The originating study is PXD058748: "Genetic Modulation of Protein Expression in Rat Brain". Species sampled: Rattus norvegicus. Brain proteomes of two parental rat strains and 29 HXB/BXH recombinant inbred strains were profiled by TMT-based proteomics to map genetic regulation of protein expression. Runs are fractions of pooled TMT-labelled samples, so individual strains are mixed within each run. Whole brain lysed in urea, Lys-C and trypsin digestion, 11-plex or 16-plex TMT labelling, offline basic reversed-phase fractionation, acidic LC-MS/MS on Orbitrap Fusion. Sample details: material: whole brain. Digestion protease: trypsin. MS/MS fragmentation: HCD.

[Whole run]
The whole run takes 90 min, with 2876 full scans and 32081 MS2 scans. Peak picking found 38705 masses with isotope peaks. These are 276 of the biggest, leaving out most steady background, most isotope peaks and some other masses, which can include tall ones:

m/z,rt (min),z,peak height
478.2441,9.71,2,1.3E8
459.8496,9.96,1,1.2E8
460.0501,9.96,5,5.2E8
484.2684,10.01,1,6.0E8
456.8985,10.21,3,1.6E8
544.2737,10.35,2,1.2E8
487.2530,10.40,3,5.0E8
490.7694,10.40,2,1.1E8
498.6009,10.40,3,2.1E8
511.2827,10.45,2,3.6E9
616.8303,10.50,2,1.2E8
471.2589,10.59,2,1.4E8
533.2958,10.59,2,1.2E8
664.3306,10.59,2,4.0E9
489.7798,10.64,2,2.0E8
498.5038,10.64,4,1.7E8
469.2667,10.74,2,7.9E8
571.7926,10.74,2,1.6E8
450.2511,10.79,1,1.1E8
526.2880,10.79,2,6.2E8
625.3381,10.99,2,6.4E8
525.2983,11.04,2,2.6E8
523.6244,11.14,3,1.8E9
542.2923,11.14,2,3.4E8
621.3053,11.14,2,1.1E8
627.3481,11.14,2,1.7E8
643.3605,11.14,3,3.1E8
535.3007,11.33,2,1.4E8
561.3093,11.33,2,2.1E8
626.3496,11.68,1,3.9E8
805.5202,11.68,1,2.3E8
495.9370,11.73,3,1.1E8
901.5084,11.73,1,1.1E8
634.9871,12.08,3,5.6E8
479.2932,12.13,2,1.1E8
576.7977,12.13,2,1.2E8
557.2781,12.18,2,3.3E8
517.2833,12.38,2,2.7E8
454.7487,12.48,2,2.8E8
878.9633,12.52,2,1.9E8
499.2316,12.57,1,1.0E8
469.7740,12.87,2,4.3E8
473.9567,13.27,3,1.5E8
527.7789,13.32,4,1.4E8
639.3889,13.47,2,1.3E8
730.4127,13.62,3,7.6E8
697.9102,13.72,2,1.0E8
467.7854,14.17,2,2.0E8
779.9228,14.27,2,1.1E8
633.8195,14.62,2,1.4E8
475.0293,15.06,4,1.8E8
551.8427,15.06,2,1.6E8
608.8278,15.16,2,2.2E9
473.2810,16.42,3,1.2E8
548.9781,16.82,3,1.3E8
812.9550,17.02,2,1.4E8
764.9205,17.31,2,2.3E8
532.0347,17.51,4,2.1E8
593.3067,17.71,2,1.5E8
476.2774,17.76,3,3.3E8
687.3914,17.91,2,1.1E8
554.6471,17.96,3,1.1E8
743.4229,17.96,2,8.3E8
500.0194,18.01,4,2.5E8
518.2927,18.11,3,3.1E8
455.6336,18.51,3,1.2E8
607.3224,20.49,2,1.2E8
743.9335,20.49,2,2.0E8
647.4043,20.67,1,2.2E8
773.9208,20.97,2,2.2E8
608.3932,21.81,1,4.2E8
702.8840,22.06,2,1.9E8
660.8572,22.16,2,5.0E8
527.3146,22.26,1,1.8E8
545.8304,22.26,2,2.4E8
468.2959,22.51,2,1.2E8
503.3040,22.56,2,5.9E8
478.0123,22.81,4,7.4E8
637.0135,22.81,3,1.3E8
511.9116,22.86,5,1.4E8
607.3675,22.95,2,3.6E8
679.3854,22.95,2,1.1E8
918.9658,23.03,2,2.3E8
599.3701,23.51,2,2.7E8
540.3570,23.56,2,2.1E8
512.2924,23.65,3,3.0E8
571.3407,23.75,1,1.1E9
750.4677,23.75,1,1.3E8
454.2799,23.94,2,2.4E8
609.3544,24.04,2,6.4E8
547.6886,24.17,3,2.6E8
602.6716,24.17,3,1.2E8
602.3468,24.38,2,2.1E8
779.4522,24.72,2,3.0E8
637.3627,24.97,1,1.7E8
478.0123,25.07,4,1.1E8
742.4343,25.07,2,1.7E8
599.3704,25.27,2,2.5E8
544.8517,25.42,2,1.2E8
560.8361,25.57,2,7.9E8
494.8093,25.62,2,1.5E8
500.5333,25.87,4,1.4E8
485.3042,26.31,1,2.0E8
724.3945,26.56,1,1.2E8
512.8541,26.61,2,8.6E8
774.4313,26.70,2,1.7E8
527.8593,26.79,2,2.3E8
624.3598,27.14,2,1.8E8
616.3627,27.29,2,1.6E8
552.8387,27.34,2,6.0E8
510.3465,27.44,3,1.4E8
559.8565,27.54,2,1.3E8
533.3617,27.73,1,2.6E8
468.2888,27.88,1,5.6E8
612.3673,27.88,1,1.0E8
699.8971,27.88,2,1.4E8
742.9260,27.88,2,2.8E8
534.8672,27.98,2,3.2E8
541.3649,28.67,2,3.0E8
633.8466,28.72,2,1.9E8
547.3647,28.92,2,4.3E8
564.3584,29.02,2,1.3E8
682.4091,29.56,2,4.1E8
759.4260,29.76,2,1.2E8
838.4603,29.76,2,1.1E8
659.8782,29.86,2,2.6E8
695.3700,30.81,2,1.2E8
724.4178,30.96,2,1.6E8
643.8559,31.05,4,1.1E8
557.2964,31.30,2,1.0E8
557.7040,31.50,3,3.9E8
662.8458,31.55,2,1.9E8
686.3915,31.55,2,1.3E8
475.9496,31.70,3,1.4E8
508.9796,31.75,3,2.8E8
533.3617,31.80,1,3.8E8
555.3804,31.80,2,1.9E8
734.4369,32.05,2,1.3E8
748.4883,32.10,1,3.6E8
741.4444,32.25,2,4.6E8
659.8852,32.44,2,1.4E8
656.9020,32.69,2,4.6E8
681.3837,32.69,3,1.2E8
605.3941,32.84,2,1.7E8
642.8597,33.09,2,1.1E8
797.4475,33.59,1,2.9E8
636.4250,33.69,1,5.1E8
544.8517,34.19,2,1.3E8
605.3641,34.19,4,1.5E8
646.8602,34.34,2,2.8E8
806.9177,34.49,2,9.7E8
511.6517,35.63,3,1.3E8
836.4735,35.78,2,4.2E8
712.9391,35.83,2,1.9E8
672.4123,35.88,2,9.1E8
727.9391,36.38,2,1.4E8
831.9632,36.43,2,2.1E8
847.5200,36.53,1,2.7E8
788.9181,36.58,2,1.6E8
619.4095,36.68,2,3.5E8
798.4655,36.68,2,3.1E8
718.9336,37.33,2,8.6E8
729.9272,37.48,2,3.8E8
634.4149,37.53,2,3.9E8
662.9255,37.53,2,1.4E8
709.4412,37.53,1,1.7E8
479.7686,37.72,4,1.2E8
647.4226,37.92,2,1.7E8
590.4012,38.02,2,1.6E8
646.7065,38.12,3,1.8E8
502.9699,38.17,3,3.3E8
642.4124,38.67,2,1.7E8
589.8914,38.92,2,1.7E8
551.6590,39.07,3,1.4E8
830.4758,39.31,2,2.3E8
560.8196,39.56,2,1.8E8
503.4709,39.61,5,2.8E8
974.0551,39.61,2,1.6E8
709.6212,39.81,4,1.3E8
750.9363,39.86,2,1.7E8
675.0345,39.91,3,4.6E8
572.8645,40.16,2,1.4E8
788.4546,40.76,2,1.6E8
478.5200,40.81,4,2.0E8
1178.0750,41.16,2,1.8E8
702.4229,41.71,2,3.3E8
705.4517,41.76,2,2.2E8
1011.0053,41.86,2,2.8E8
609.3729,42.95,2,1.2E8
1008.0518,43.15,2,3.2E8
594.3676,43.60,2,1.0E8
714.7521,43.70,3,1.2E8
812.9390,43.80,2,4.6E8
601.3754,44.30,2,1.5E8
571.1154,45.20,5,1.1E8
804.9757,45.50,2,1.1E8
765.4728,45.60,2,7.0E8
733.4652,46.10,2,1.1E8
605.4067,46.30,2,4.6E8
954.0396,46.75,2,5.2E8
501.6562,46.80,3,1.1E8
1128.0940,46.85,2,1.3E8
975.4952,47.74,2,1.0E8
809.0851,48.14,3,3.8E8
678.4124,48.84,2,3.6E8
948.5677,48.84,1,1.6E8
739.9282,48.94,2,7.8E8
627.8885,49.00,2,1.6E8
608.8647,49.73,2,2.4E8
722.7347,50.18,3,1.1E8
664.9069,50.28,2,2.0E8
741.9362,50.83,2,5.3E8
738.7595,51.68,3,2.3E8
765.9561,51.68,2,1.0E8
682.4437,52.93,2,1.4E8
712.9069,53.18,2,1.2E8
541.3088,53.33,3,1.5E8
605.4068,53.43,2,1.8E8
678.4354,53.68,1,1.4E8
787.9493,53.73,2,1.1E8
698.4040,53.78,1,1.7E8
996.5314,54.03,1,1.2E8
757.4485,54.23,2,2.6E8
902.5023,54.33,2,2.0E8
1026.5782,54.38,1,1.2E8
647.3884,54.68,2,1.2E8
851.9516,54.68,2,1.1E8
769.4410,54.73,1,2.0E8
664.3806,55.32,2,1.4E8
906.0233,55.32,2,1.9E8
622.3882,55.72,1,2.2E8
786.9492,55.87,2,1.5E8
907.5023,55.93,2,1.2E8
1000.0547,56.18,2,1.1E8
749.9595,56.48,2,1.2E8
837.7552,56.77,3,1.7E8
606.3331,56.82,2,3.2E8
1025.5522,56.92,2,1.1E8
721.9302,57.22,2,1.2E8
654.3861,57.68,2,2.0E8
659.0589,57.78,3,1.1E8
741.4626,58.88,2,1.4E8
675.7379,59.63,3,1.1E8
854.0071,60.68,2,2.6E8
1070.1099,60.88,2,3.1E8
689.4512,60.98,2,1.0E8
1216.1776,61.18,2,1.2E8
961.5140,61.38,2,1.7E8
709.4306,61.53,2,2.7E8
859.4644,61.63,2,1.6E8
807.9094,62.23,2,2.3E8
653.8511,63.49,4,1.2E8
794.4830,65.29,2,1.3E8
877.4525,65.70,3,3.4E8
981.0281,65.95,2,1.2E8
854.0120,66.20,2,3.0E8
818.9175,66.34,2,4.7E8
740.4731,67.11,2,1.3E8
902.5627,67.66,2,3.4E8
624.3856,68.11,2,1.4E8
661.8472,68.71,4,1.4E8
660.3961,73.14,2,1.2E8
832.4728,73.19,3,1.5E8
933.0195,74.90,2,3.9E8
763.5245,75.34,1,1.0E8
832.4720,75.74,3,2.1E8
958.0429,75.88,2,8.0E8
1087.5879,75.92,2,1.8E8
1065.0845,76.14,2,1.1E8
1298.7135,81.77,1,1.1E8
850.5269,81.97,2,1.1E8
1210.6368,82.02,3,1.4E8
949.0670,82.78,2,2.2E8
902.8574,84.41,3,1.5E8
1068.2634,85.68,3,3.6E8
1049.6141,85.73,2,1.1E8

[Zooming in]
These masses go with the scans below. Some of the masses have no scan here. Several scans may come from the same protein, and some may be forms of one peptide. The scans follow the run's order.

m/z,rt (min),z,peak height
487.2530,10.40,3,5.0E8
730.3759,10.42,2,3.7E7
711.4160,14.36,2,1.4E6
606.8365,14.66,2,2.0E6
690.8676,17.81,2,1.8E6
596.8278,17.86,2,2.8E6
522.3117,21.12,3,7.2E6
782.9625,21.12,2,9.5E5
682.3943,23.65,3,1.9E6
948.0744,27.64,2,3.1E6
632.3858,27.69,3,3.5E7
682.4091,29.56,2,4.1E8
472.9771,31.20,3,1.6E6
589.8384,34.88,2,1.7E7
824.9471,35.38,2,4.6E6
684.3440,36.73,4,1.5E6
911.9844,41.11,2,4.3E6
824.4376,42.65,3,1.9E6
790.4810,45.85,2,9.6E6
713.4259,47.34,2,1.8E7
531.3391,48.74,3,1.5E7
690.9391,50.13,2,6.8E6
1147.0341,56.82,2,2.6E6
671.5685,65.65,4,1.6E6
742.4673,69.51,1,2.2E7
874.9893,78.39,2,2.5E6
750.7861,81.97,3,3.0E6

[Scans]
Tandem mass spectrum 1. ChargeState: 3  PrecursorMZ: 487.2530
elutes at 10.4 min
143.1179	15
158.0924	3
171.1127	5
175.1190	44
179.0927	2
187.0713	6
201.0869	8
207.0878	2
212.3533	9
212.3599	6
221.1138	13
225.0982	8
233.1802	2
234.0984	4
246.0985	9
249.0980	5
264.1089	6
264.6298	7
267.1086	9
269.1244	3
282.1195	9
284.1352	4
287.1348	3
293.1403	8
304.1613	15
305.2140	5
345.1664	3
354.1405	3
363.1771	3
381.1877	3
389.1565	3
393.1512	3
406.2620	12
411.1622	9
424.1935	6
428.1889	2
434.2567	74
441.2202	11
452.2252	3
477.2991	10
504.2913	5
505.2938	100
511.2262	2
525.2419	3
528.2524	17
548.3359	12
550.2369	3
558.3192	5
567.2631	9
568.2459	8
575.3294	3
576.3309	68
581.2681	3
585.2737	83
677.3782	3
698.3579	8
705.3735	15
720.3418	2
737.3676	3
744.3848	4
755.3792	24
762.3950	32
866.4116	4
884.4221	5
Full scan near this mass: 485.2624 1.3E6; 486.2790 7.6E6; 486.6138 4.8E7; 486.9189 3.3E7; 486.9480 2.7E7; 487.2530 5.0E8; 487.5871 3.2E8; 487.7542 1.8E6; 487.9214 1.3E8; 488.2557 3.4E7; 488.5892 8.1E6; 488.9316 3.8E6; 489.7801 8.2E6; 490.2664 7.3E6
Candidates:
1) [TMTpro]-EAAEGLGSHER (confidence 0.99)
Assignments:
ion	m/z
internal GL-CO	143.1179
y1-NH3	158.0924
internal GL	171.1127
y1	175.1190
internal EG	187.0713
internal AE	201.0869
internal SH-H2O	207.0878
y3²⁺	221.1138
internal SH	225.0982
internal HE-H2O	249.0980
internal GSH-H2O	264.1089
y4²⁺	264.6298
internal HE	267.1086
internal GSH	282.1195
y5-H2O²⁺	284.1352
y2-NH3	287.1348
y5²⁺	293.1403
y2	304.1613
cleaved tag	305.2140
internal SHE	354.1405
a1	406.2620
internal GSHE	411.1622
y3-NH3	424.1935
b1	434.2567
y3	441.2202
a2	477.2991
b2	505.2938
y4-NH3	511.2262
y4	528.2524
a3	548.3359
b3-H2O	558.3192
y5-H2O	567.2631
y5-NH3	568.2459
b3	576.3309
y5	585.2737
a4	677.3782
y6	698.3579
b4	705.3735
y7-H2O	737.3676
b5-H2O	744.3848
y7	755.3792
b5	762.3950
y8-H2O	866.4116
y8	884.4221

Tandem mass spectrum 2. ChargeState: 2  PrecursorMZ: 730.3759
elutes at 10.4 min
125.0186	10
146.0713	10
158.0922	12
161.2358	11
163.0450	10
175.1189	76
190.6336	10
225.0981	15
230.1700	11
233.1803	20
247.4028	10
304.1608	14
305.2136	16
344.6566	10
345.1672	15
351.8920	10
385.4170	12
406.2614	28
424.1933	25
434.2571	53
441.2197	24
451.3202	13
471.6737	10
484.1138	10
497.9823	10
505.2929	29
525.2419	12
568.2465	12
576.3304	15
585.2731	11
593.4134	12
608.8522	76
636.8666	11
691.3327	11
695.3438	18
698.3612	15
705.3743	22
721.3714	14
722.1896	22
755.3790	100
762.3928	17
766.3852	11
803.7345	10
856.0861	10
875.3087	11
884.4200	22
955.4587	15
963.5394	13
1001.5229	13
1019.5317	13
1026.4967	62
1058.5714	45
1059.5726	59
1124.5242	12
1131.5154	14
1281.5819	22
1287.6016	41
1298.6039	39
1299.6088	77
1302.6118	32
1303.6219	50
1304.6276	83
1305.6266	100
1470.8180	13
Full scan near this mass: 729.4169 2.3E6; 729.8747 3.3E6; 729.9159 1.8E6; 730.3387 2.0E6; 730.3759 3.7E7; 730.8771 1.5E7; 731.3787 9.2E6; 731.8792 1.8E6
The same neutral mass as scan 1, in a different charge state and at about the same time. Shared peaks include that scan's b5, y1, y2, y3, y5, y6, y7 and y8.
Candidates:
1) [TMTpro]-EAAEGLGSHER (confidence 0.99)
Assignments:
ion	m/z
y1-NH3	158.0922
y1	175.1189
y2	304.1608
cleaved tag	305.2136
a1	406.2614
y3-NH3	424.1933
b1	434.2571
y3	441.2197
b2	505.2929
y5-NH3	568.2465
b3	576.3304
y5	585.2731
y6	698.3612
b4	705.3743
precursor-H2O²⁺	721.3714
y7	755.3790
b5	762.3928
y8	884.4200
y9	955.4587
b8-H2O	1001.5229
b8	1019.5317
y10	1026.4967

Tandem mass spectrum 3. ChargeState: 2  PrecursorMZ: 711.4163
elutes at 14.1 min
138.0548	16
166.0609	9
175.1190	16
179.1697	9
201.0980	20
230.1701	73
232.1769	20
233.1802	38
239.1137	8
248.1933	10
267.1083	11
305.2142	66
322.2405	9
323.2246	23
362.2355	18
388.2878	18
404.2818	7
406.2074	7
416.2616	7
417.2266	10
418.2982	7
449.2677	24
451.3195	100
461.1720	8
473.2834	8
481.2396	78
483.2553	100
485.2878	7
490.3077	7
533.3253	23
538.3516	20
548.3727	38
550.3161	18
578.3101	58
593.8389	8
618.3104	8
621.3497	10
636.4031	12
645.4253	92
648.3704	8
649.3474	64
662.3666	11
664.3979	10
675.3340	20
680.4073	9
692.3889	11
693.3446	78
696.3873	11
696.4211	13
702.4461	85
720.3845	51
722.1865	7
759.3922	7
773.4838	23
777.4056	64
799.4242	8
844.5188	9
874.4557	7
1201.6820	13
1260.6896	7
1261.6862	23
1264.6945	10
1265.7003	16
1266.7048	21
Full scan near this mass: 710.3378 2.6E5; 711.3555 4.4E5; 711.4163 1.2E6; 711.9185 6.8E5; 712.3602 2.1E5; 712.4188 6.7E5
Candidates:
1) [TMTpro]-GSEAAGPPK[TMTpro] (confidence 0.99)
Assignments:
ion	m/z
cleaved tag	305.2142
b1	362.2355
b2	449.2677
y1	451.3195
y2	548.3727
a3	550.3161
b3	578.3101
a4	621.3497
y3	645.4253
b4	649.3474
a5	692.3889
y4	702.4461
b5	720.3845
b6-H2O	759.3922
y5	773.4838
b6	777.4056
y6	844.5188
b7	874.4557

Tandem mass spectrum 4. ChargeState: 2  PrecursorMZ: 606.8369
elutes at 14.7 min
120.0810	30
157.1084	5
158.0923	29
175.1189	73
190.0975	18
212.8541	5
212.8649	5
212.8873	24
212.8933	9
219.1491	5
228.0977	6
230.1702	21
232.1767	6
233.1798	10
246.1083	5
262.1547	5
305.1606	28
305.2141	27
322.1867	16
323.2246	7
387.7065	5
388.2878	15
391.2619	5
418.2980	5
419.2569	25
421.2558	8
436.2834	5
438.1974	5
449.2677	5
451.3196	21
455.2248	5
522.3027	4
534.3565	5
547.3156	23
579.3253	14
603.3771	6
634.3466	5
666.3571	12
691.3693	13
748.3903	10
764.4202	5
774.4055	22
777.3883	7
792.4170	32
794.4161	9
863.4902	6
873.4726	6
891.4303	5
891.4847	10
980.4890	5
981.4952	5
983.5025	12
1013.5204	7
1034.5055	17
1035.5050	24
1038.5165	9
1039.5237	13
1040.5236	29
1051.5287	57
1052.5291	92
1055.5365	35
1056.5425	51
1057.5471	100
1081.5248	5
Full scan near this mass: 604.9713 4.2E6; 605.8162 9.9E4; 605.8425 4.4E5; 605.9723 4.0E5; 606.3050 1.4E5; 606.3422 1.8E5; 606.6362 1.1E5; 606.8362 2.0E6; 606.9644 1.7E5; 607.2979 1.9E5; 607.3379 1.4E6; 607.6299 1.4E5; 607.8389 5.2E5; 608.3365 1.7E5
Candidates:
1) [TMTpro]-NQSGTVFR (confidence 0.99)
Assignments:
ion	m/z
imm. F	120.0810
y1-H2O	157.1084
y1-NH3	158.0923
y1	175.1189
internal SGT-H2O	228.0977
internal SGT	246.1083
y2-NH3	305.1606
cleaved tag	305.2141
y2	322.1867
a1	391.2619
b1	419.2569
y3	421.2558
y4	522.3027
b2	547.3156
y5	579.3253
b3	634.3466
y6	666.3571
b4	691.3693
a5	764.4202
b5-H2O	774.4055
y7-NH3	777.3883
b5	792.4170
y7	794.4161
a6	863.4902
b6-H2O	873.4726
b6	891.4847

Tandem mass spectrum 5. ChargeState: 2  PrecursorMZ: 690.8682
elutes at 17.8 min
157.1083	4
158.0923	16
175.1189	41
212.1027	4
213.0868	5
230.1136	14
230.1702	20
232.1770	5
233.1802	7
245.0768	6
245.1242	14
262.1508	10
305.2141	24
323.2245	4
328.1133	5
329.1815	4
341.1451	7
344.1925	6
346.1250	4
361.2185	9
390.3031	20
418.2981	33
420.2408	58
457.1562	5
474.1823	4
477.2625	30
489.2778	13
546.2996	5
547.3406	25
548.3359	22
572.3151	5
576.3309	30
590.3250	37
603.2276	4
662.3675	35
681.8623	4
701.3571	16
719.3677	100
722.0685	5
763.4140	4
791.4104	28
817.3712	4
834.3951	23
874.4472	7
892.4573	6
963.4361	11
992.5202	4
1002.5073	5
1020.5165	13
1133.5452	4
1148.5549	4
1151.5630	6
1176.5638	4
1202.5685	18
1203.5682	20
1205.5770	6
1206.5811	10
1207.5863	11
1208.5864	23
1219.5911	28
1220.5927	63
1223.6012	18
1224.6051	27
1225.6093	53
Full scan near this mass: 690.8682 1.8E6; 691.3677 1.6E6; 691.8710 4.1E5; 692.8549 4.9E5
Candidates:
1) [TMTpro]-IEDETQVSR (confidence 0.99)
Assignments:
ion	m/z
y1-H2O	157.1083
y1-NH3	158.0923
y1	175.1189
internal TQ-H2O	212.1027
internal TQ	230.1136
internal ED	245.0768
y2-NH3	245.1242
y2	262.1508
cleaved tag	305.2141
internal DET-H2O	328.1133
internal TQV	329.1815
y3-NH3	344.1925
internal DET	346.1250
y3	361.2185
a1	390.3031
b1	418.2981
internal DETQ	474.1823
y4	489.2778
b2	547.3406
y5-H2O	572.3151
y5	590.3250
b3	662.3675
precursor-H2O²⁺	681.8623
y6-H2O	701.3571
y6	719.3677
a4	763.4140
b4	791.4104
y7-NH3	817.3712
y7	834.3951
b5-H2O	874.4472
b5	892.4573
y8	963.4361
a6	992.5202
b6-H2O	1002.5073
b6	1020.5165

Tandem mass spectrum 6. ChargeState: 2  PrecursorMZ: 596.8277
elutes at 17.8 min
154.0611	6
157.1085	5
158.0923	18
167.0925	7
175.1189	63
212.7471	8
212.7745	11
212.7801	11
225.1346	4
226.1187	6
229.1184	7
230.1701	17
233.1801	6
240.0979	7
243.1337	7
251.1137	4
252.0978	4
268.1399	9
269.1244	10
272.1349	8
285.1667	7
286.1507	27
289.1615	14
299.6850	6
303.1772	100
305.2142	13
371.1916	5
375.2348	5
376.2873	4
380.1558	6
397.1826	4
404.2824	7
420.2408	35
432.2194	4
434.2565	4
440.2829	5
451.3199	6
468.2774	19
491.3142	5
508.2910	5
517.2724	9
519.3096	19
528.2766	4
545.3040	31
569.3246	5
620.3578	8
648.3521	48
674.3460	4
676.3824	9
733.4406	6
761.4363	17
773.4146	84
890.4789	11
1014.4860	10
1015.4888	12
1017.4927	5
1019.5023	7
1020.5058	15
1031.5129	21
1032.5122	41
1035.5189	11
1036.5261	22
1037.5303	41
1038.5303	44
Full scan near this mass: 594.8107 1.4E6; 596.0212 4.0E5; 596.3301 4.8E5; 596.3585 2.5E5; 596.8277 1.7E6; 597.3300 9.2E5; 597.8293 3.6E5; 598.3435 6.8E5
Candidates:
1) [TMTpro]-DVELEQR (confidence 0.99)
Assignments:
ion	m/z
y1-H2O	157.1085
y1-NH3	158.0923
y1	175.1189
internal VE	229.1184
internal EL	243.1337
y2-H2O	285.1667
y2-NH3	286.1507
y2	303.1772
cleaved tag	305.2142
internal LEQ	371.1916
b1	420.2408
y3	432.2194
a2	491.3142
b2	519.3096
y4-NH3	528.2766
y4	545.3040
a3	620.3578
b3	648.3521
y5	674.3460
a4	733.4406
b4	761.4363
y6	773.4146
b5	890.4789

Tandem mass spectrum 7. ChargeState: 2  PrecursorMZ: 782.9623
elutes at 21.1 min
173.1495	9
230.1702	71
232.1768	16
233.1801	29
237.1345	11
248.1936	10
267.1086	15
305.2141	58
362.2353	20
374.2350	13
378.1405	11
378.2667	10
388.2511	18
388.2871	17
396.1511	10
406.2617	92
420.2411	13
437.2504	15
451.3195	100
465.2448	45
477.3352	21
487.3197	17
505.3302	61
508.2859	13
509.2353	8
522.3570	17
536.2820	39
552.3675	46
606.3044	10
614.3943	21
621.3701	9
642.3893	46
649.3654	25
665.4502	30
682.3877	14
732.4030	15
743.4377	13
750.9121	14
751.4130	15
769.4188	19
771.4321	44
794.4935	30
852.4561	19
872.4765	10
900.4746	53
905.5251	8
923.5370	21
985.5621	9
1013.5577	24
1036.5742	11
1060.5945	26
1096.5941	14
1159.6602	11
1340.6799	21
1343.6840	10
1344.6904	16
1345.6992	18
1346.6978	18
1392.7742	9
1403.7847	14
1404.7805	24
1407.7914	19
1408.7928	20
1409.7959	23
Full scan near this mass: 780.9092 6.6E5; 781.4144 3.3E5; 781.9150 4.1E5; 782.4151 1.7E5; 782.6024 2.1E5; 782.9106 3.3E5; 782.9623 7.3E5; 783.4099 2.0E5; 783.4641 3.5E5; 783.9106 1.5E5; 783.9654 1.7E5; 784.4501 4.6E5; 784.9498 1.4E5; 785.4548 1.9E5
Candidates:
1) [TMTpro]-TVHEELTK[TMTpro] (confidence 0.99)
Assignments:
ion	m/z
internal VH	237.1345
internal HE	267.1086
cleaved tag	305.2141
internal HEE-H2O	378.1405
a1	378.2667
internal HEE	396.1511
b1	406.2617
y1	451.3195
a2	477.3352
b2-H2O	487.3197
b2	505.3302
internal HEEL	509.2353
y2	552.3675
a3	614.3943
b3	642.3893
y3	665.4502
a4	743.4377
b4	771.4321
y4	794.4935
a5	872.4765
b5	900.4746
y5-H2O	905.5251
y5	923.5370
a6	985.5621
b6	1013.5577
y6	1060.5945
b7-H2O	1096.5941
y7	1159.6602

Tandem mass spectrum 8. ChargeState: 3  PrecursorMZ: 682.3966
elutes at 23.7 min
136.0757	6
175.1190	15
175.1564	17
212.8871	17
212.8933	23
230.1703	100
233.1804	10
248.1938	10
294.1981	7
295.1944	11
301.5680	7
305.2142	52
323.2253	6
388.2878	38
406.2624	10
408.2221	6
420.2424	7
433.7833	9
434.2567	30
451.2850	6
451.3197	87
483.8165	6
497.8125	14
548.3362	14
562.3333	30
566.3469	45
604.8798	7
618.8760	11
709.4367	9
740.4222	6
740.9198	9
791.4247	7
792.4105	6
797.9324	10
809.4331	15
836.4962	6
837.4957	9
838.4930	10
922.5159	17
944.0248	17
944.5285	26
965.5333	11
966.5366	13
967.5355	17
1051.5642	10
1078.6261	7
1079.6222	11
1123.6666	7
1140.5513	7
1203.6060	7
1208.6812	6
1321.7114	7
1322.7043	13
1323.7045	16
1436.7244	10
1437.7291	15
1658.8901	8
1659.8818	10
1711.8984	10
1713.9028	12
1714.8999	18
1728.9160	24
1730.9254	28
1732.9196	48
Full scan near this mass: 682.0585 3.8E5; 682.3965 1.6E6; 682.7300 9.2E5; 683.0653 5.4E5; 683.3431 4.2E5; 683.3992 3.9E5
Candidates:
1) [TMTpro]-EK[TMTpro]QELQDDK[TMTpro] (confidence 0.99)
Assignments:
ion	m/z
cleaved tag	305.2142
a1	406.2624
b2²⁺	433.7833
b1	434.2567
y1	451.3197
b3²⁺	497.8125
y2-H2O	548.3362
b4²⁺	562.3333
y2	566.3469
b5²⁺	618.8760
b7²⁺	740.4222
b7²⁺ isotope	740.9198
y4-H2O	791.4247
y4-NH3	792.4105
b8²⁺	797.9324
y4	809.4331
y5	922.5159
y6	1051.5642
b4	1123.6666

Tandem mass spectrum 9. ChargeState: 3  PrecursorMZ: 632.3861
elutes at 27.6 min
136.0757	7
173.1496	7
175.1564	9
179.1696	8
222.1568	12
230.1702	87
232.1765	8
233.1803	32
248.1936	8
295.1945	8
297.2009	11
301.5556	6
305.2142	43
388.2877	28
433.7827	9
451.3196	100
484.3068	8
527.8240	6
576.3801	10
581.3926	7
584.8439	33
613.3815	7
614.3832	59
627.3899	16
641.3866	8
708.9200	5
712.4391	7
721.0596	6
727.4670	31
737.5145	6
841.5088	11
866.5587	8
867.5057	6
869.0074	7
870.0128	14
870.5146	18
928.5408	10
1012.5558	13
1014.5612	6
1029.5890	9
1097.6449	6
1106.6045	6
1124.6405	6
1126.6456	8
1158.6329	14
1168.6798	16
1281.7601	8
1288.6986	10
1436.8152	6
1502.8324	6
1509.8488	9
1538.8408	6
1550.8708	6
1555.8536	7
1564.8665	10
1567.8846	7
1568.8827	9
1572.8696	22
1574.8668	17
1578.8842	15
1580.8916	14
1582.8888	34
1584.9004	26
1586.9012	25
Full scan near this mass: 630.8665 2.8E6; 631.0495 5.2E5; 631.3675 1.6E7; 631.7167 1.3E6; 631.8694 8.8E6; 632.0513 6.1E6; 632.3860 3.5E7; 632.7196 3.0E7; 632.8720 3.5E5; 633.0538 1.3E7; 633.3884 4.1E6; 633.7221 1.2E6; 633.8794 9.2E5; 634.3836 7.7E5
Candidates:
1) [TMTpro]-K[TMTpro]ETSNLYK[TMTpro] (confidence 0.99)
Assignments:
ion	m/z
imm. Y	136.0757
cleaved tag	305.2142
b2²⁺	433.7827
y1	451.3196
b3²⁺	484.3068
b4²⁺	527.8240
b5²⁺	584.8439
y2	614.3832
b6²⁺	641.3866
y3	727.4670
b1	737.5145
y4	841.5088
b2	866.5587
y5	928.5408
y6-NH3	1012.5558
y6	1029.5890
y7	1158.6329
b5	1168.6798
b6	1281.7601

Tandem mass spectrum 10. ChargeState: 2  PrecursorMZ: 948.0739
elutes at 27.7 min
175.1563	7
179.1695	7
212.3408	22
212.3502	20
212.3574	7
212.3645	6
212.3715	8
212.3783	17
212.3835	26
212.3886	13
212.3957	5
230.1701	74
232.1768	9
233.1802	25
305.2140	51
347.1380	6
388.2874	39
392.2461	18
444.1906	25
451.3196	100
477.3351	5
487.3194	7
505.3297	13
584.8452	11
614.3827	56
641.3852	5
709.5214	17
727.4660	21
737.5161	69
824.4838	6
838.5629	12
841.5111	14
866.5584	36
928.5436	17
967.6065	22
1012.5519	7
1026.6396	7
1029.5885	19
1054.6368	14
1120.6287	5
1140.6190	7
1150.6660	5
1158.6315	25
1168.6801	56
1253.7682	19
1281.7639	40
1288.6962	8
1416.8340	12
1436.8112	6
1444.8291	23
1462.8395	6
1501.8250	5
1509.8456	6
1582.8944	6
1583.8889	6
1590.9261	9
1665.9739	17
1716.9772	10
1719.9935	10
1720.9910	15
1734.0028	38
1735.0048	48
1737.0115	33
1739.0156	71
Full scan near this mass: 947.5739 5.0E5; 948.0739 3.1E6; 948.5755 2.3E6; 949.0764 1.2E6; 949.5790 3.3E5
The same neutral mass as scan 9, at another charge and at about the same time. Recurring here: scan 9's b6²⁺, y1, y2, y3, y4, y5, y6 and y7.
Candidates:
1) [TMTpro]-K[TMTpro]ETSNLYK[TMTpro] (confidence 0.99)
Assignments:
ion	m/z
cleaved tag	305.2140
y1	451.3196
b5²⁺	584.8452
y2	614.3827
b6²⁺	641.3852
a1	709.5214
y3	727.4660
b1	737.5161
y4-NH3	824.4838
a2	838.5629
y4	841.5111
b2	866.5584
y5	928.5436
b3	967.6065
a4	1026.6396
y6	1029.5885
b4	1054.6368
y7-H2O	1140.6190
b5-H2O	1150.6660
y7	1158.6315
b5	1168.6801
a6	1253.7682
b6	1281.7639
a7	1416.8340
b7	1444.8291

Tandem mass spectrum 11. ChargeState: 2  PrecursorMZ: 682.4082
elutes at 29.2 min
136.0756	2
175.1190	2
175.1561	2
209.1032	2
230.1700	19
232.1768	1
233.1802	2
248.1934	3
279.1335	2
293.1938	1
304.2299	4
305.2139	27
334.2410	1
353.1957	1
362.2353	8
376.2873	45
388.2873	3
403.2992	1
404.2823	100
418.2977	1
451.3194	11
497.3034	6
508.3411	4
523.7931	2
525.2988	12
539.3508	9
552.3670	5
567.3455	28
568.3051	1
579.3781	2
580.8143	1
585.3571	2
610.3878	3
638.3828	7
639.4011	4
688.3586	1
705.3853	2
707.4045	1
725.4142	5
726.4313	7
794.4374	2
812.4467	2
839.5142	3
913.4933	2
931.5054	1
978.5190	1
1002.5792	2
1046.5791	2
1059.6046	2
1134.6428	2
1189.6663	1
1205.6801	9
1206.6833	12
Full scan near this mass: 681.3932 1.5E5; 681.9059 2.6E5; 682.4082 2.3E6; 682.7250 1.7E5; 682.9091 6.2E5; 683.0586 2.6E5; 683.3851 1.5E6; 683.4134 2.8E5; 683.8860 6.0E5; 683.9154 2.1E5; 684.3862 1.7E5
Candidates:
1) [TMTpro]-GYLSSTK[TMTpro] (confidence 0.99)
Assignments:
ion	m/z
imm. Y	136.0756
cleaved tag	305.2139
a1	334.2410
b1	362.2353
y1	451.3194
a2	497.3034
b2	525.2988
y2	552.3670
a3	610.3878
b3	638.3828
y3	639.4011
b4-H2O	707.4045
b4	725.4142
y4	726.4313
b5-H2O	794.4374
b5	812.4467
y5	839.5142
b6	913.4933
y6	1002.5792

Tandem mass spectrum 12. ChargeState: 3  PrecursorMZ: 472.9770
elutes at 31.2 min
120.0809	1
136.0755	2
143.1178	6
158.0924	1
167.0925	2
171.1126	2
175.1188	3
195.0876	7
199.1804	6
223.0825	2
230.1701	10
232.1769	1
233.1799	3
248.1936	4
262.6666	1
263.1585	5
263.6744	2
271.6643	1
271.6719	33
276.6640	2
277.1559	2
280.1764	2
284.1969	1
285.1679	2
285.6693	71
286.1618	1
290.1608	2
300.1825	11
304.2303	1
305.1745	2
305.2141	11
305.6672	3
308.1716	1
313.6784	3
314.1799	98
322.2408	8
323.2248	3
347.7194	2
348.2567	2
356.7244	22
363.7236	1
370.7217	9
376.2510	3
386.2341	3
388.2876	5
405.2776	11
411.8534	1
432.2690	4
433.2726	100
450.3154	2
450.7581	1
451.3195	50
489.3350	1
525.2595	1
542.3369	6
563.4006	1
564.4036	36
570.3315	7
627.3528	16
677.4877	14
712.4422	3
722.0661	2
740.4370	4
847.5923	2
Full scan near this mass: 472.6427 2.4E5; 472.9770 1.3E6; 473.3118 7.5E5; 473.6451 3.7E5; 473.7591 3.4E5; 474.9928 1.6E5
Candidates:
1) [TMTpro]-QHGIILK[TMTpro] (confidence 0.99)
Assignments:
ion	m/z
internal GI-CO	143.1178
internal HG-CO	167.0925
internal GI	171.1126
internal HG	195.0876
b2-H2O²⁺	276.6640
b2-NH3²⁺	277.1559
internal GII	284.1969
b2²⁺	285.6693
b3-H2O²⁺	305.1745
cleaved tag	305.2141
b3-NH3²⁺	305.6672
internal HGI	308.1716
b3²⁺	314.1799
b4²⁺	370.7217
a1	405.2776
b1	433.2726
y1	451.3195
a2	542.3369
y2	564.4036
b2	570.3315
b3	627.3528
y3	677.4877
a4	712.4422
b4	740.4370
y5	847.5923

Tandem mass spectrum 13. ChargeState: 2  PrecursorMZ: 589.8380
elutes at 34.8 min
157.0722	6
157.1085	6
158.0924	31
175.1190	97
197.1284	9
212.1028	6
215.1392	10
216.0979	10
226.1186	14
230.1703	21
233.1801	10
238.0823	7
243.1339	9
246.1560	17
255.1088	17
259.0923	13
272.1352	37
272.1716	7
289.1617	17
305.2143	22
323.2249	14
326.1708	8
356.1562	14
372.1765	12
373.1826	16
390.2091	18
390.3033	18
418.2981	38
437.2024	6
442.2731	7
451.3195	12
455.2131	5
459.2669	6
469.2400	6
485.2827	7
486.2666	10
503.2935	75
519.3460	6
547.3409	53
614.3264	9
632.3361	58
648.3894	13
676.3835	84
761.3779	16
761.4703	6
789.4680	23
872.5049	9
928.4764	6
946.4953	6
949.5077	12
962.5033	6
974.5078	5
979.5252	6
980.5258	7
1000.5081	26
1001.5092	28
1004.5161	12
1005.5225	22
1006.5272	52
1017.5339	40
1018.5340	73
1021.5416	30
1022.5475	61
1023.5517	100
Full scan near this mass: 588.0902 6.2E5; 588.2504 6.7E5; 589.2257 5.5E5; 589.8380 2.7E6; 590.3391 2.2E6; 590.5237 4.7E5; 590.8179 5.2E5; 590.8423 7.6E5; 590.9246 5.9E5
Candidates:
1) [TMTpro]-LEELTNR (confidence 0.80)
2) [TMTpro]-LEEITNR (confidence 0.20)
Mass alone cannot separate the I and L versions.
Assignments, assuming the first:
ion	m/z
y1-H2O	157.1085
y1-NH3	158.0924
y1	175.1190
internal LT-H2O	197.1284
internal LT	215.1392
internal TN	216.0979
internal EL	243.1339
internal EE	259.0923
y2-NH3	272.1352
y2	289.1617
cleaved tag	305.2143
internal EEL	372.1765
y3-NH3	373.1826
y3	390.2091
a1	390.3033
b1	418.2981
y4-H2O	485.2827
y4-NH3	486.2666
y4	503.2935
a2	519.3460
b2	547.3409
y5-H2O	614.3264
y5	632.3361
a3	648.3894
b3	676.3835
y6	761.3779
a4	761.4703
b4	789.4680
b5-H2O	872.5049

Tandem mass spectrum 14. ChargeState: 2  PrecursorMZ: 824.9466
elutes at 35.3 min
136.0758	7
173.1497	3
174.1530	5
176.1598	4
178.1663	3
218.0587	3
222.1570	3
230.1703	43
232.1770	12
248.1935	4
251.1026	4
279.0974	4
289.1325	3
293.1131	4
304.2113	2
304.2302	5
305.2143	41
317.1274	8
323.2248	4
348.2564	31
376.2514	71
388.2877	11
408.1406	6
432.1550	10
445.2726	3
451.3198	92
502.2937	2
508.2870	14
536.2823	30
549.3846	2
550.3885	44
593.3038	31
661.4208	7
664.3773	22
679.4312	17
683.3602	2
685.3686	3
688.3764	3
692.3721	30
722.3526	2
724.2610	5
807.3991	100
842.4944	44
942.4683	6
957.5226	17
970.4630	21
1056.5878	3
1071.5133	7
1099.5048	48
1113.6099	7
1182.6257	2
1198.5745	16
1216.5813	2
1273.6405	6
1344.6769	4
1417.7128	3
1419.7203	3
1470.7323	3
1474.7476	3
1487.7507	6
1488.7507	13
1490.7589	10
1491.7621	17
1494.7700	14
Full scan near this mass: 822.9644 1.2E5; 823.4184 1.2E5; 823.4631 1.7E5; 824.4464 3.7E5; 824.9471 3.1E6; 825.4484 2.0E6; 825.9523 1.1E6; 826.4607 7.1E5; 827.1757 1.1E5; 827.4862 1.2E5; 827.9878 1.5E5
Candidates:
1) [TMTpro]-AC[Carbamidomethyl]GVDYEVK[TMTpro] (confidence 0.99)
Assignments:
ion	m/z
imm. Y	136.0758
internal C[Carbamidomethyl]G	218.0587
internal DY-CO	251.1026
internal DY	279.0974
internal YE	293.1131
cleaved tag	305.2143
internal C[Carbamidomethyl]GV	317.1274
a1	348.2564
b1	376.2514
internal DYE	408.1406
internal C[Carbamidomethyl]GVD	432.1550
y1	451.3198
a2	508.2870
b2	536.2823
y2	550.3885
b3	593.3038
y3-H2O	661.4208
a4	664.3773
y3	679.4312
b4	692.3721
b5	807.3991
y4	842.4944
a6	942.4683
y5	957.5226
b6	970.4630
y6	1056.5878
a7	1071.5133
b7	1099.5048
y7	1113.6099
b8	1198.5745
y8	1273.6405

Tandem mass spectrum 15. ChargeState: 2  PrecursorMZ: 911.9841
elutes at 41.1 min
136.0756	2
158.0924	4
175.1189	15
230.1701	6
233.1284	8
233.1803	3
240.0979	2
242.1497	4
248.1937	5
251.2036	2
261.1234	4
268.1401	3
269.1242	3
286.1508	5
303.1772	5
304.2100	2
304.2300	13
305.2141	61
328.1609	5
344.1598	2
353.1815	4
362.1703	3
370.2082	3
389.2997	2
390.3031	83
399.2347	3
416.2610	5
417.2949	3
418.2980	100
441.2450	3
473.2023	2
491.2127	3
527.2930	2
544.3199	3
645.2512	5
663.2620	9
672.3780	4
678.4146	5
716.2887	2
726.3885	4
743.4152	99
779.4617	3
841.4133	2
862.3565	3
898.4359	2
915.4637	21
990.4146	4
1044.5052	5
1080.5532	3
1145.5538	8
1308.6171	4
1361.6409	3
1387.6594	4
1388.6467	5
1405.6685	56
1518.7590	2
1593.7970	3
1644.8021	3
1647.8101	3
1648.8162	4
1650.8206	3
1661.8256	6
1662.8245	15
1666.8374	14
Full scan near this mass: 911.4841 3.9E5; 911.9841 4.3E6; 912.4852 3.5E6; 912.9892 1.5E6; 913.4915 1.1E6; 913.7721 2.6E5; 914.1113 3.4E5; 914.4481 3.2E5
Candidates:
1) [TMTpro]-LPYTEGDAQQLQR (confidence 0.99)
Assignments:
ion	m/z
imm. Y	136.0756
y1-NH3	158.0924
y1	175.1189
internal PY-CO	233.1284
internal QL	242.1497
internal PY	261.1234
y2-NH3	286.1508
y2	303.1772
cleaved tag	305.2141
internal AQQ	328.1609
internal PYT-H2O	344.1598
internal PYT	362.1703
internal QQL	370.2082
a1	390.3031
y3-NH3	399.2347
y3	416.2610
b1	418.2980
internal AQQL	441.2450
internal PYTE	491.2127
y4-NH3	527.2930
y4	544.3199
internal PYTEGD	663.2620
y5	672.3780
b3	678.4146
y6-NH3	726.3885
y6	743.4152
b4	779.4617
y7-NH3	841.4133
y8-NH3	898.4359
y8	915.4637
y9	1044.5052
b7	1080.5532
y10	1145.5538
y11	1308.6171
y12-H2O	1387.6594
y12-NH3	1388.6467
y12	1405.6685

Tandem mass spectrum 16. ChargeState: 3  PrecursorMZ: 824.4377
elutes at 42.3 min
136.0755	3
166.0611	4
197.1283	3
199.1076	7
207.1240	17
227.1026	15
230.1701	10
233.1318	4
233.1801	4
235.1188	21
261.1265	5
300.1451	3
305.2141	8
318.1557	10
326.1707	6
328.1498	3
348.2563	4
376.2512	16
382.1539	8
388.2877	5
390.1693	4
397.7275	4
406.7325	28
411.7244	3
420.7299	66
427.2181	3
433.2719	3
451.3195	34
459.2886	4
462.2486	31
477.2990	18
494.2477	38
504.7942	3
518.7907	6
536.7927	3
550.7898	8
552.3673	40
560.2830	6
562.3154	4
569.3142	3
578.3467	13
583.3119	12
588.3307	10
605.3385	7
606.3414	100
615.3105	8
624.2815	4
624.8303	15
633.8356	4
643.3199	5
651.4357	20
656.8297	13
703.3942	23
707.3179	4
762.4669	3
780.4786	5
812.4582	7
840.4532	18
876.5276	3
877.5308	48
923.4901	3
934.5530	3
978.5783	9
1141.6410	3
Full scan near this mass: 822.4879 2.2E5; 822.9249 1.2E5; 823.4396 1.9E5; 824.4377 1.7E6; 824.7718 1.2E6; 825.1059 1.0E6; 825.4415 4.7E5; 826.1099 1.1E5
Candidates:
1) [TMTpro]-ATEPHM[Oxidation]LETYTPEVTK[TMTpro] (confidence 0.99)
Assignments:
ion	m/z
imm. Y	136.0755
internal TP	199.1076
internal PH-CO	207.1240
internal EP	227.1026
internal M[Oxidation]L-CO	233.1318
internal PH	235.1188
internal M[Oxidation]L	261.1265
cleaved tag	305.2141
internal PEV	326.1707
internal TEP	328.1498
a1	348.2563
b1	376.2512
internal PHM[Oxidation]	382.1539
internal M[Oxidation]LE	390.1693
b5-H2O²⁺	411.7244
b5²⁺	420.7299
internal TPEV	427.2181
y1	451.3195
b2-H2O	459.2886
b2	477.2990
b6²⁺	494.2477
b7²⁺	550.7898
y2	552.3673
y7-H2O²⁺	562.3154
a3	578.3467
b3-H2O	588.3307
b3	606.3414
b8²⁺	615.3105
internal PHM[Oxidation]LE	624.2815
y3	651.4357
b9-H2O²⁺	656.8297
b4	703.3942
y4-H2O	762.4669
y4	780.4786
a5	812.4582
b5	840.4532
y5	877.5308
b6-CH4SO	923.4901
y6	978.5783
y7	1141.6410

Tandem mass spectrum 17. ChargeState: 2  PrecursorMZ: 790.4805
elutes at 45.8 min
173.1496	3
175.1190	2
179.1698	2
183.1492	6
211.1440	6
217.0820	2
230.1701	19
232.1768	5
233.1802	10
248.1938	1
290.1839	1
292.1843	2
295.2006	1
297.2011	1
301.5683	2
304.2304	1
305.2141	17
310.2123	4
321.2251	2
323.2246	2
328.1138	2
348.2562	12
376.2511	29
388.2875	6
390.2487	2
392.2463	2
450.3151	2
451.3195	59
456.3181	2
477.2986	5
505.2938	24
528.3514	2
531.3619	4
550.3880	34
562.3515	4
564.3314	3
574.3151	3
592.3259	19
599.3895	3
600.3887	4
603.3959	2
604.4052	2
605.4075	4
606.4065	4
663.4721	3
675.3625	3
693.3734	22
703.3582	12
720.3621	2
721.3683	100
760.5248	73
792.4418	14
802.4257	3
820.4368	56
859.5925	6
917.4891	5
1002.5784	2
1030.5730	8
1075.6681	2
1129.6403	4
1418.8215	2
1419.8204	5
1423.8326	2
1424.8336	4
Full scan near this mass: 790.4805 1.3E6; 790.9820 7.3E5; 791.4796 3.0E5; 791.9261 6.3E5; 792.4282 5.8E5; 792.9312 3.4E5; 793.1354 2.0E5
Candidates:
1) [TMTpro]-AESEVPIVK[TMTpro] (confidence 0.99)
Assignments:
ion	m/z
internal PI-CO	183.1492
internal PI	211.1440
internal ES	217.0820
cleaved tag	305.2141
internal VPI	310.2123
a1	348.2562
b1	376.2511
y1	451.3195
a2	477.2986
b2	505.2938
y2	550.3880
a3	564.3314
b3-H2O	574.3151
b3	592.3259
y3	663.4721
a4	693.3734
b4-H2O	703.3582
b4	721.3683
y4	760.5248
a5	792.4418
b5-H2O	802.4257
b5	820.4368
y5	859.5925
b6	917.4891
a7	1002.5784
b7	1030.5730
y7	1075.6681
b8	1129.6403

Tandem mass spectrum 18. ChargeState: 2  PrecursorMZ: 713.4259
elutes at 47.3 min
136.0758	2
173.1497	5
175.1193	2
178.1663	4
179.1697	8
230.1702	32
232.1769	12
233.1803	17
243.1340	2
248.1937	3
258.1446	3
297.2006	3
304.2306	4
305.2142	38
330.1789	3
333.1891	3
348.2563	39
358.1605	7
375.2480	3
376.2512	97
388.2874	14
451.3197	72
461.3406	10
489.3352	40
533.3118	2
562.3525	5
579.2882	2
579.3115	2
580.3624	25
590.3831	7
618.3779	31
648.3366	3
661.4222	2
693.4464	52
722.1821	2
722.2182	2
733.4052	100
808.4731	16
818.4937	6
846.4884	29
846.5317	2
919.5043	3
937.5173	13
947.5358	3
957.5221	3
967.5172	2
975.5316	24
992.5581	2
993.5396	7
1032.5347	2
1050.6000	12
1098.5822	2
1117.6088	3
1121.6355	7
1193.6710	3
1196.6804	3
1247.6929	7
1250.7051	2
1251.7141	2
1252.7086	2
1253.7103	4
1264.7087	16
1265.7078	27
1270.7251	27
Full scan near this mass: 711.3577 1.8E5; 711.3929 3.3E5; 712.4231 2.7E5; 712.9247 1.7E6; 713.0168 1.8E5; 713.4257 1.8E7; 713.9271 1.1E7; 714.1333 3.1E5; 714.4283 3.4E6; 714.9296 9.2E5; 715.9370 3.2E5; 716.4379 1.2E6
Candidates:
1) [TMTpro]-ALEDLEK[TMTpro] (confidence 0.70)
Assignments:
ion	m/z
internal LE	243.1340
cleaved tag	305.2142
a1	348.2563
internal LED	358.1605
b1	376.2512
y1	451.3197
a2	461.3406
b2	489.3352
y2-H2O	562.3525
y2	580.3624
a3	590.3831
b3	618.3779
y3	693.4464
b4	733.4052
y4	808.4731
a5	818.4937
b5	846.4884
y5-H2O	919.5043
y5	937.5173
a6	947.5358
b6-H2O	957.5221
b6	975.5316
y6	1050.6000

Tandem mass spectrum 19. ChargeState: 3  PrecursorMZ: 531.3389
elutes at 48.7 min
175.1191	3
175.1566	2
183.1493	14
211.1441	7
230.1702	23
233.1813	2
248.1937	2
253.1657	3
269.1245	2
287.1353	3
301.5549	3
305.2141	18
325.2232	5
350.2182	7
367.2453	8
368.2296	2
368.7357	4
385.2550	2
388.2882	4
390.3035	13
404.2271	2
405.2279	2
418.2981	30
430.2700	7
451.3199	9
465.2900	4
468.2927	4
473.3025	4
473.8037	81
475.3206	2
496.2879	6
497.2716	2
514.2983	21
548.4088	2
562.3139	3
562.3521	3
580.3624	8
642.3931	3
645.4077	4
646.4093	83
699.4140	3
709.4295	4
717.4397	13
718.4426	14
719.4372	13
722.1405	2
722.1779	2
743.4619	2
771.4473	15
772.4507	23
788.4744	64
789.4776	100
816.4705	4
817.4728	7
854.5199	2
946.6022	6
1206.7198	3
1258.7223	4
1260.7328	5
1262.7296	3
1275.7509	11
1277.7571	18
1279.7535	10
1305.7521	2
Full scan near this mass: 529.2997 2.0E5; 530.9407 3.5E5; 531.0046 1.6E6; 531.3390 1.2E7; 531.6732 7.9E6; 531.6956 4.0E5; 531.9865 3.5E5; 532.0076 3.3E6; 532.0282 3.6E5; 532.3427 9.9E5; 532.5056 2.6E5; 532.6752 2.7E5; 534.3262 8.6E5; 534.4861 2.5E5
Candidates:
1) [TMTpro]-LLDPIREK[TMTpro] (confidence 0.90)
Assignments:
ion	m/z
cleaved tag	305.2141
internal PIR	367.2453
y3²⁺	368.7357
a1	390.3035
b1	418.2981
y1	451.3199
y5-NH3²⁺	465.2900
y5²⁺	473.8037
internal PIRE	496.2879
y2-H2O	562.3521
y2	580.3624
b3	646.4093
y3-NH3	719.4372
b4	743.4619
y5	946.6022

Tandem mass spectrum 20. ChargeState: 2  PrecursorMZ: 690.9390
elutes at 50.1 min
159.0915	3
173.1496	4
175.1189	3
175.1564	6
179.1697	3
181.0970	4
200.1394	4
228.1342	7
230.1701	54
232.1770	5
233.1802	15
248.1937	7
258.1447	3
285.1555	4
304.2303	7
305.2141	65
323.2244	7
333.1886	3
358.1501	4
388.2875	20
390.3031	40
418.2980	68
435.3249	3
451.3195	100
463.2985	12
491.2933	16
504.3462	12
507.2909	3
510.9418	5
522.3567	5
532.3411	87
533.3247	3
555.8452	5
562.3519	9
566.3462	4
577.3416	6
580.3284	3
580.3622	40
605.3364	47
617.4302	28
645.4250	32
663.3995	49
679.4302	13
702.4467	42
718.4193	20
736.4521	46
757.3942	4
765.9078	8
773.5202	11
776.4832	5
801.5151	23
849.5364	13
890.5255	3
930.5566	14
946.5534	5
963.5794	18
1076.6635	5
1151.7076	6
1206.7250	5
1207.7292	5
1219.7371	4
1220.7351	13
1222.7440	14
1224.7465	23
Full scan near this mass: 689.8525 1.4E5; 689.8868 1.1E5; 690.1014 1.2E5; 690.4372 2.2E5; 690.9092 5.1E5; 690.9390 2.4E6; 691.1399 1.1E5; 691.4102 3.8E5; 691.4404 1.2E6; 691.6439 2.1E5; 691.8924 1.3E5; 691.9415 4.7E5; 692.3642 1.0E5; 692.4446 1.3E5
Candidates:
1) [TMTpro]-LNIGVEK[TMTpro] (confidence 0.99)
Assignments:
ion	m/z
internal NI-CO	200.1394
internal NI	228.1342
internal NIG	285.1555
cleaved tag	305.2141
a1	390.3031
b1	418.2980
y1	451.3195
a2	504.3462
b2	532.3411
y2-H2O	562.3519
y2	580.3622
a3	617.4302
b3	645.4250
y3	679.4302
b4	702.4467
y4	736.4521
a5	773.5202
b5	801.5151
y5	849.5364
b6	930.5566
y6-NH3	946.5534
y6	963.5794

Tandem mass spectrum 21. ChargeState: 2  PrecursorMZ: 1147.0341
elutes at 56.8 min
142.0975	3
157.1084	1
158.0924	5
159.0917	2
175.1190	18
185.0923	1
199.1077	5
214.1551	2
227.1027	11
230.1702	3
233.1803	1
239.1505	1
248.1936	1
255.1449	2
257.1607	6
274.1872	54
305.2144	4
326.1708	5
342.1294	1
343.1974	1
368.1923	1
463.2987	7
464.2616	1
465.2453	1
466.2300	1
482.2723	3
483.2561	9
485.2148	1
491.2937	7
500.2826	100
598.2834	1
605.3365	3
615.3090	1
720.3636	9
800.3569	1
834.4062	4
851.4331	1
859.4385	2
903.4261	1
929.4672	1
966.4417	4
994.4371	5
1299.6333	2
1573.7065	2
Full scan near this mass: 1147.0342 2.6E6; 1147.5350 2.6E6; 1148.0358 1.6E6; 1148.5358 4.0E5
Candidates:
1) [TMTpro]-WNDNC[Carbamidomethyl]PSWNTVDPEVR (confidence 0.99)
Assignments:
ion	m/z
y1-H2O	157.1084
y1-NH3	158.0924
imm. W	159.0917
y1	175.1190
internal PS	185.0923
internal PE-CO	199.1077
internal PE	227.1027
y2-NH3	257.1607
y2	274.1872
cleaved tag	305.2144
internal PEV	326.1708
internal DPE	342.1294
a1	463.2987
y4-H2O	482.2723
y4-NH3	483.2561
internal PSWN	485.2148
b1	491.2937
y4	500.2826
y5-NH3	598.2834
b2	605.3365
y5	615.3090
b3	720.3636
b4	834.4062
y8	929.4672
a5	966.4417
b5	994.4371
y11	1299.6333
y13	1573.7065

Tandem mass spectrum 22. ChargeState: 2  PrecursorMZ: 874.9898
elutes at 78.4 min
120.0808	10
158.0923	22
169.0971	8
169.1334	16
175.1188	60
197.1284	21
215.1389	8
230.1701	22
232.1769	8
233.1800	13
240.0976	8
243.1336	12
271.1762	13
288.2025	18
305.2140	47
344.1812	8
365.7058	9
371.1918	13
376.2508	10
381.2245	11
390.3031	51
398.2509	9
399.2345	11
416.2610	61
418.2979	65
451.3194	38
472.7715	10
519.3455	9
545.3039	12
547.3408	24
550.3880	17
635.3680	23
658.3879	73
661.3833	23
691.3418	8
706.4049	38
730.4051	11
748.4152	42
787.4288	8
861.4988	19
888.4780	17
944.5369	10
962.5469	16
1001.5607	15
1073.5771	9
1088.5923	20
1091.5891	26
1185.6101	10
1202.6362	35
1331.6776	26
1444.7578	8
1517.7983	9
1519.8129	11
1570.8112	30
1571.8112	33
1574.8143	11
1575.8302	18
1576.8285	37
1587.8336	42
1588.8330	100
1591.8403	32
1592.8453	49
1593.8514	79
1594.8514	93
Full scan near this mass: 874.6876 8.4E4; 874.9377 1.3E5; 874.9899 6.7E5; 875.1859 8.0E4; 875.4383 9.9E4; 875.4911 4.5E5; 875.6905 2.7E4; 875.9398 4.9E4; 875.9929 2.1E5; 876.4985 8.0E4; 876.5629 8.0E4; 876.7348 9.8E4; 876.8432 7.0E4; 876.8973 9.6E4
Candidates:
1) [TMTpro]-LENSLTELEQLR (confidence 0.99)
Assignments:
ion	m/z
y1-NH3	158.0923
y1	175.1188
internal LT-H2O	197.1284
internal LT	215.1389
internal EL	243.1336
y2-NH3	271.1762
y2	288.2025
cleaved tag	305.2140
internal LTE	344.1812
internal LEQ	371.1918
a1	390.3031
y3-H2O	398.2509
y3-NH3	399.2345
y3	416.2610
b1	418.2979
a2	519.3455
y4	545.3039
b2	547.3408
y5	658.3879
b3	661.3833
b4-H2O	730.4051
b4	748.4152
y6	787.4288
b5	861.4988
y7	888.4780
b6-H2O	944.5369
b6	962.5469
y8	1001.5607
b7-H2O	1073.5771
y9	1088.5923
b7	1091.5891
y10-NH3	1185.6101
y10	1202.6362
y11	1331.6776
b10-NH3	1444.7578

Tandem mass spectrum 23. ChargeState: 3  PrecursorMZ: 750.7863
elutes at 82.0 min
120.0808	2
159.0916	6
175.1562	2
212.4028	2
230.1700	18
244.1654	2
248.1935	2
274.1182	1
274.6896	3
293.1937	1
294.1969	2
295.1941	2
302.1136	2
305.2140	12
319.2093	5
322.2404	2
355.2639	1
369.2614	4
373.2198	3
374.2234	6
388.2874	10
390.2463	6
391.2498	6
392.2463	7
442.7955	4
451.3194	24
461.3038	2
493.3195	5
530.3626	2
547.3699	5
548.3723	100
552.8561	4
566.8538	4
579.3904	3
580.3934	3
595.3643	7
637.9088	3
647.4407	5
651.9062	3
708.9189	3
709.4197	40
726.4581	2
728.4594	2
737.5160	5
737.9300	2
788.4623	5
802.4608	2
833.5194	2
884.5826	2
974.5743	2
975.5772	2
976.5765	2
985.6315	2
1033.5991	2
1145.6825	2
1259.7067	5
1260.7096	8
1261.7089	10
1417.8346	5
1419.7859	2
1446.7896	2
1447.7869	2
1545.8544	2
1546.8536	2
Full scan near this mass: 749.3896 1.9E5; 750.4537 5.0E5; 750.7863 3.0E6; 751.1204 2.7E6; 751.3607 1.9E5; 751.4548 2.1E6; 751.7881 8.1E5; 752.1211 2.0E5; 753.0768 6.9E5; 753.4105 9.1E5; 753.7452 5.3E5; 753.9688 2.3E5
Candidates:
1) [TMTpro]-K[TMTpro]FTFGLDWVPK[TMTpro] (confidence 0.99)
Assignments:
ion	m/z
imm. F	120.0808
imm. W	159.0916
internal DW-CO	274.1182
y2²⁺	274.6896
internal DW	302.1136
cleaved tag	305.2140
b1²⁺	369.2614
b2²⁺	442.7955
y1	451.3194
b3²⁺	493.3195
y2-H2O	530.3626
y2	548.3723
b4²⁺	566.8538
b5²⁺	595.3643
y3	647.4407
b6²⁺	651.9062
b7²⁺	709.4197
b1	737.5160
b8²⁺	802.4608
y4	833.5194
b2	884.5826
b3	985.6315
b7	1417.8346

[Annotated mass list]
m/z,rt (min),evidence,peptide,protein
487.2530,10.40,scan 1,[TMTpro]-EAAEGLGSHER,Capn2
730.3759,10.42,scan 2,[TMTpro]-EAAEGLGSHER,Capn2
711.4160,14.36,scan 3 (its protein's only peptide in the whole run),[TMTpro]-GSEAAGPPK[TMTpro],Surf6 (rests on one peptide)
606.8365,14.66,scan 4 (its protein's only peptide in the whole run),[TMTpro]-NQSGTVFR,Pex1 (rests on one peptide)
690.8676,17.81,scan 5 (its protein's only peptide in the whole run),[TMTpro]-IEDETQVSR,Med22 (rests on one peptide)
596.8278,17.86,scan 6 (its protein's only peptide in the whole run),[TMTpro]-DVELEQR,Dop1a (rests on one peptide)
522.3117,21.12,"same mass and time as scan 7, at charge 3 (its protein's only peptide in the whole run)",[TMTpro]-TVHEELTK[TMTpro],Dock9 (rests on one peptide)
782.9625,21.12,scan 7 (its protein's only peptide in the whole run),[TMTpro]-TVHEELTK[TMTpro],Dock9 (rests on one peptide)
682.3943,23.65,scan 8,[TMTpro]-EK[TMTpro]QELQDDK[TMTpro],Tpr
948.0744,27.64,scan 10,[TMTpro]-K[TMTpro]ETSNLYK[TMTpro],Nipsnap1
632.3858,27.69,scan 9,[TMTpro]-K[TMTpro]ETSNLYK[TMTpro],Nipsnap1
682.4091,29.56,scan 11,[TMTpro]-GYLSSTK[TMTpro],Rtn3
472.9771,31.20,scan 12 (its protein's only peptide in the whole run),[TMTpro]-QHGIILK[TMTpro],Nup133 (rests on one peptide)
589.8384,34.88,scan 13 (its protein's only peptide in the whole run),[TMTpro]-LEELTNR (I or L uncertain),Ccdc6 (rests on one peptide)
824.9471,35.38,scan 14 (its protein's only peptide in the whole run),[TMTpro]-AC[Carbamidomethyl]GVDYEVK[TMTpro],Arrb1 (rests on one peptide)
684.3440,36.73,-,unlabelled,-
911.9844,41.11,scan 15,[TMTpro]-LPYTEGDAQQLQR,Rap1gap
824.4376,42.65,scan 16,[TMTpro]-ATEPHM[Oxidation]LETYTPEVTK[TMTpro],Xpo7
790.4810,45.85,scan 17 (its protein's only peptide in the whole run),[TMTpro]-AESEVPIVK[TMTpro],Cep170 (rests on one peptide)
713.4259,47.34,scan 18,[TMTpro]-ALEDLEK[TMTpro] (uncertain),-
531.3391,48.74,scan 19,[TMTpro]-LLDPIREK[TMTpro],Yars1
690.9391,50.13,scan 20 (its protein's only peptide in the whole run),[TMTpro]-LNIGVEK[TMTpro],S1pr1 (rests on one peptide)
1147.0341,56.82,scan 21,[TMTpro]-WNDNC[Carbamidomethyl]PSWNTVDPEVR,Capn2
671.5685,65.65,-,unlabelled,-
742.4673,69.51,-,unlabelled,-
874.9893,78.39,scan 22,[TMTpro]-LENSLTELEQLR,Tpr
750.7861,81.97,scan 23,[TMTpro]-K[TMTpro]FTFGLDWVPK[TMTpro],Usp5

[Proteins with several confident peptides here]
- Scans 1, 2 and 21: 2 peptides of Calpain-2 catalytic subunit (Capn2, Q07009). These scans cover residues 13-23 and 297-312 of its 700 residues.
- Scans 8 and 22: 2 peptides of Nucleoprotein TPR (Tpr, F1MA98). These scans cover residues 583-594 and 1014-1022 of its 2360 residues.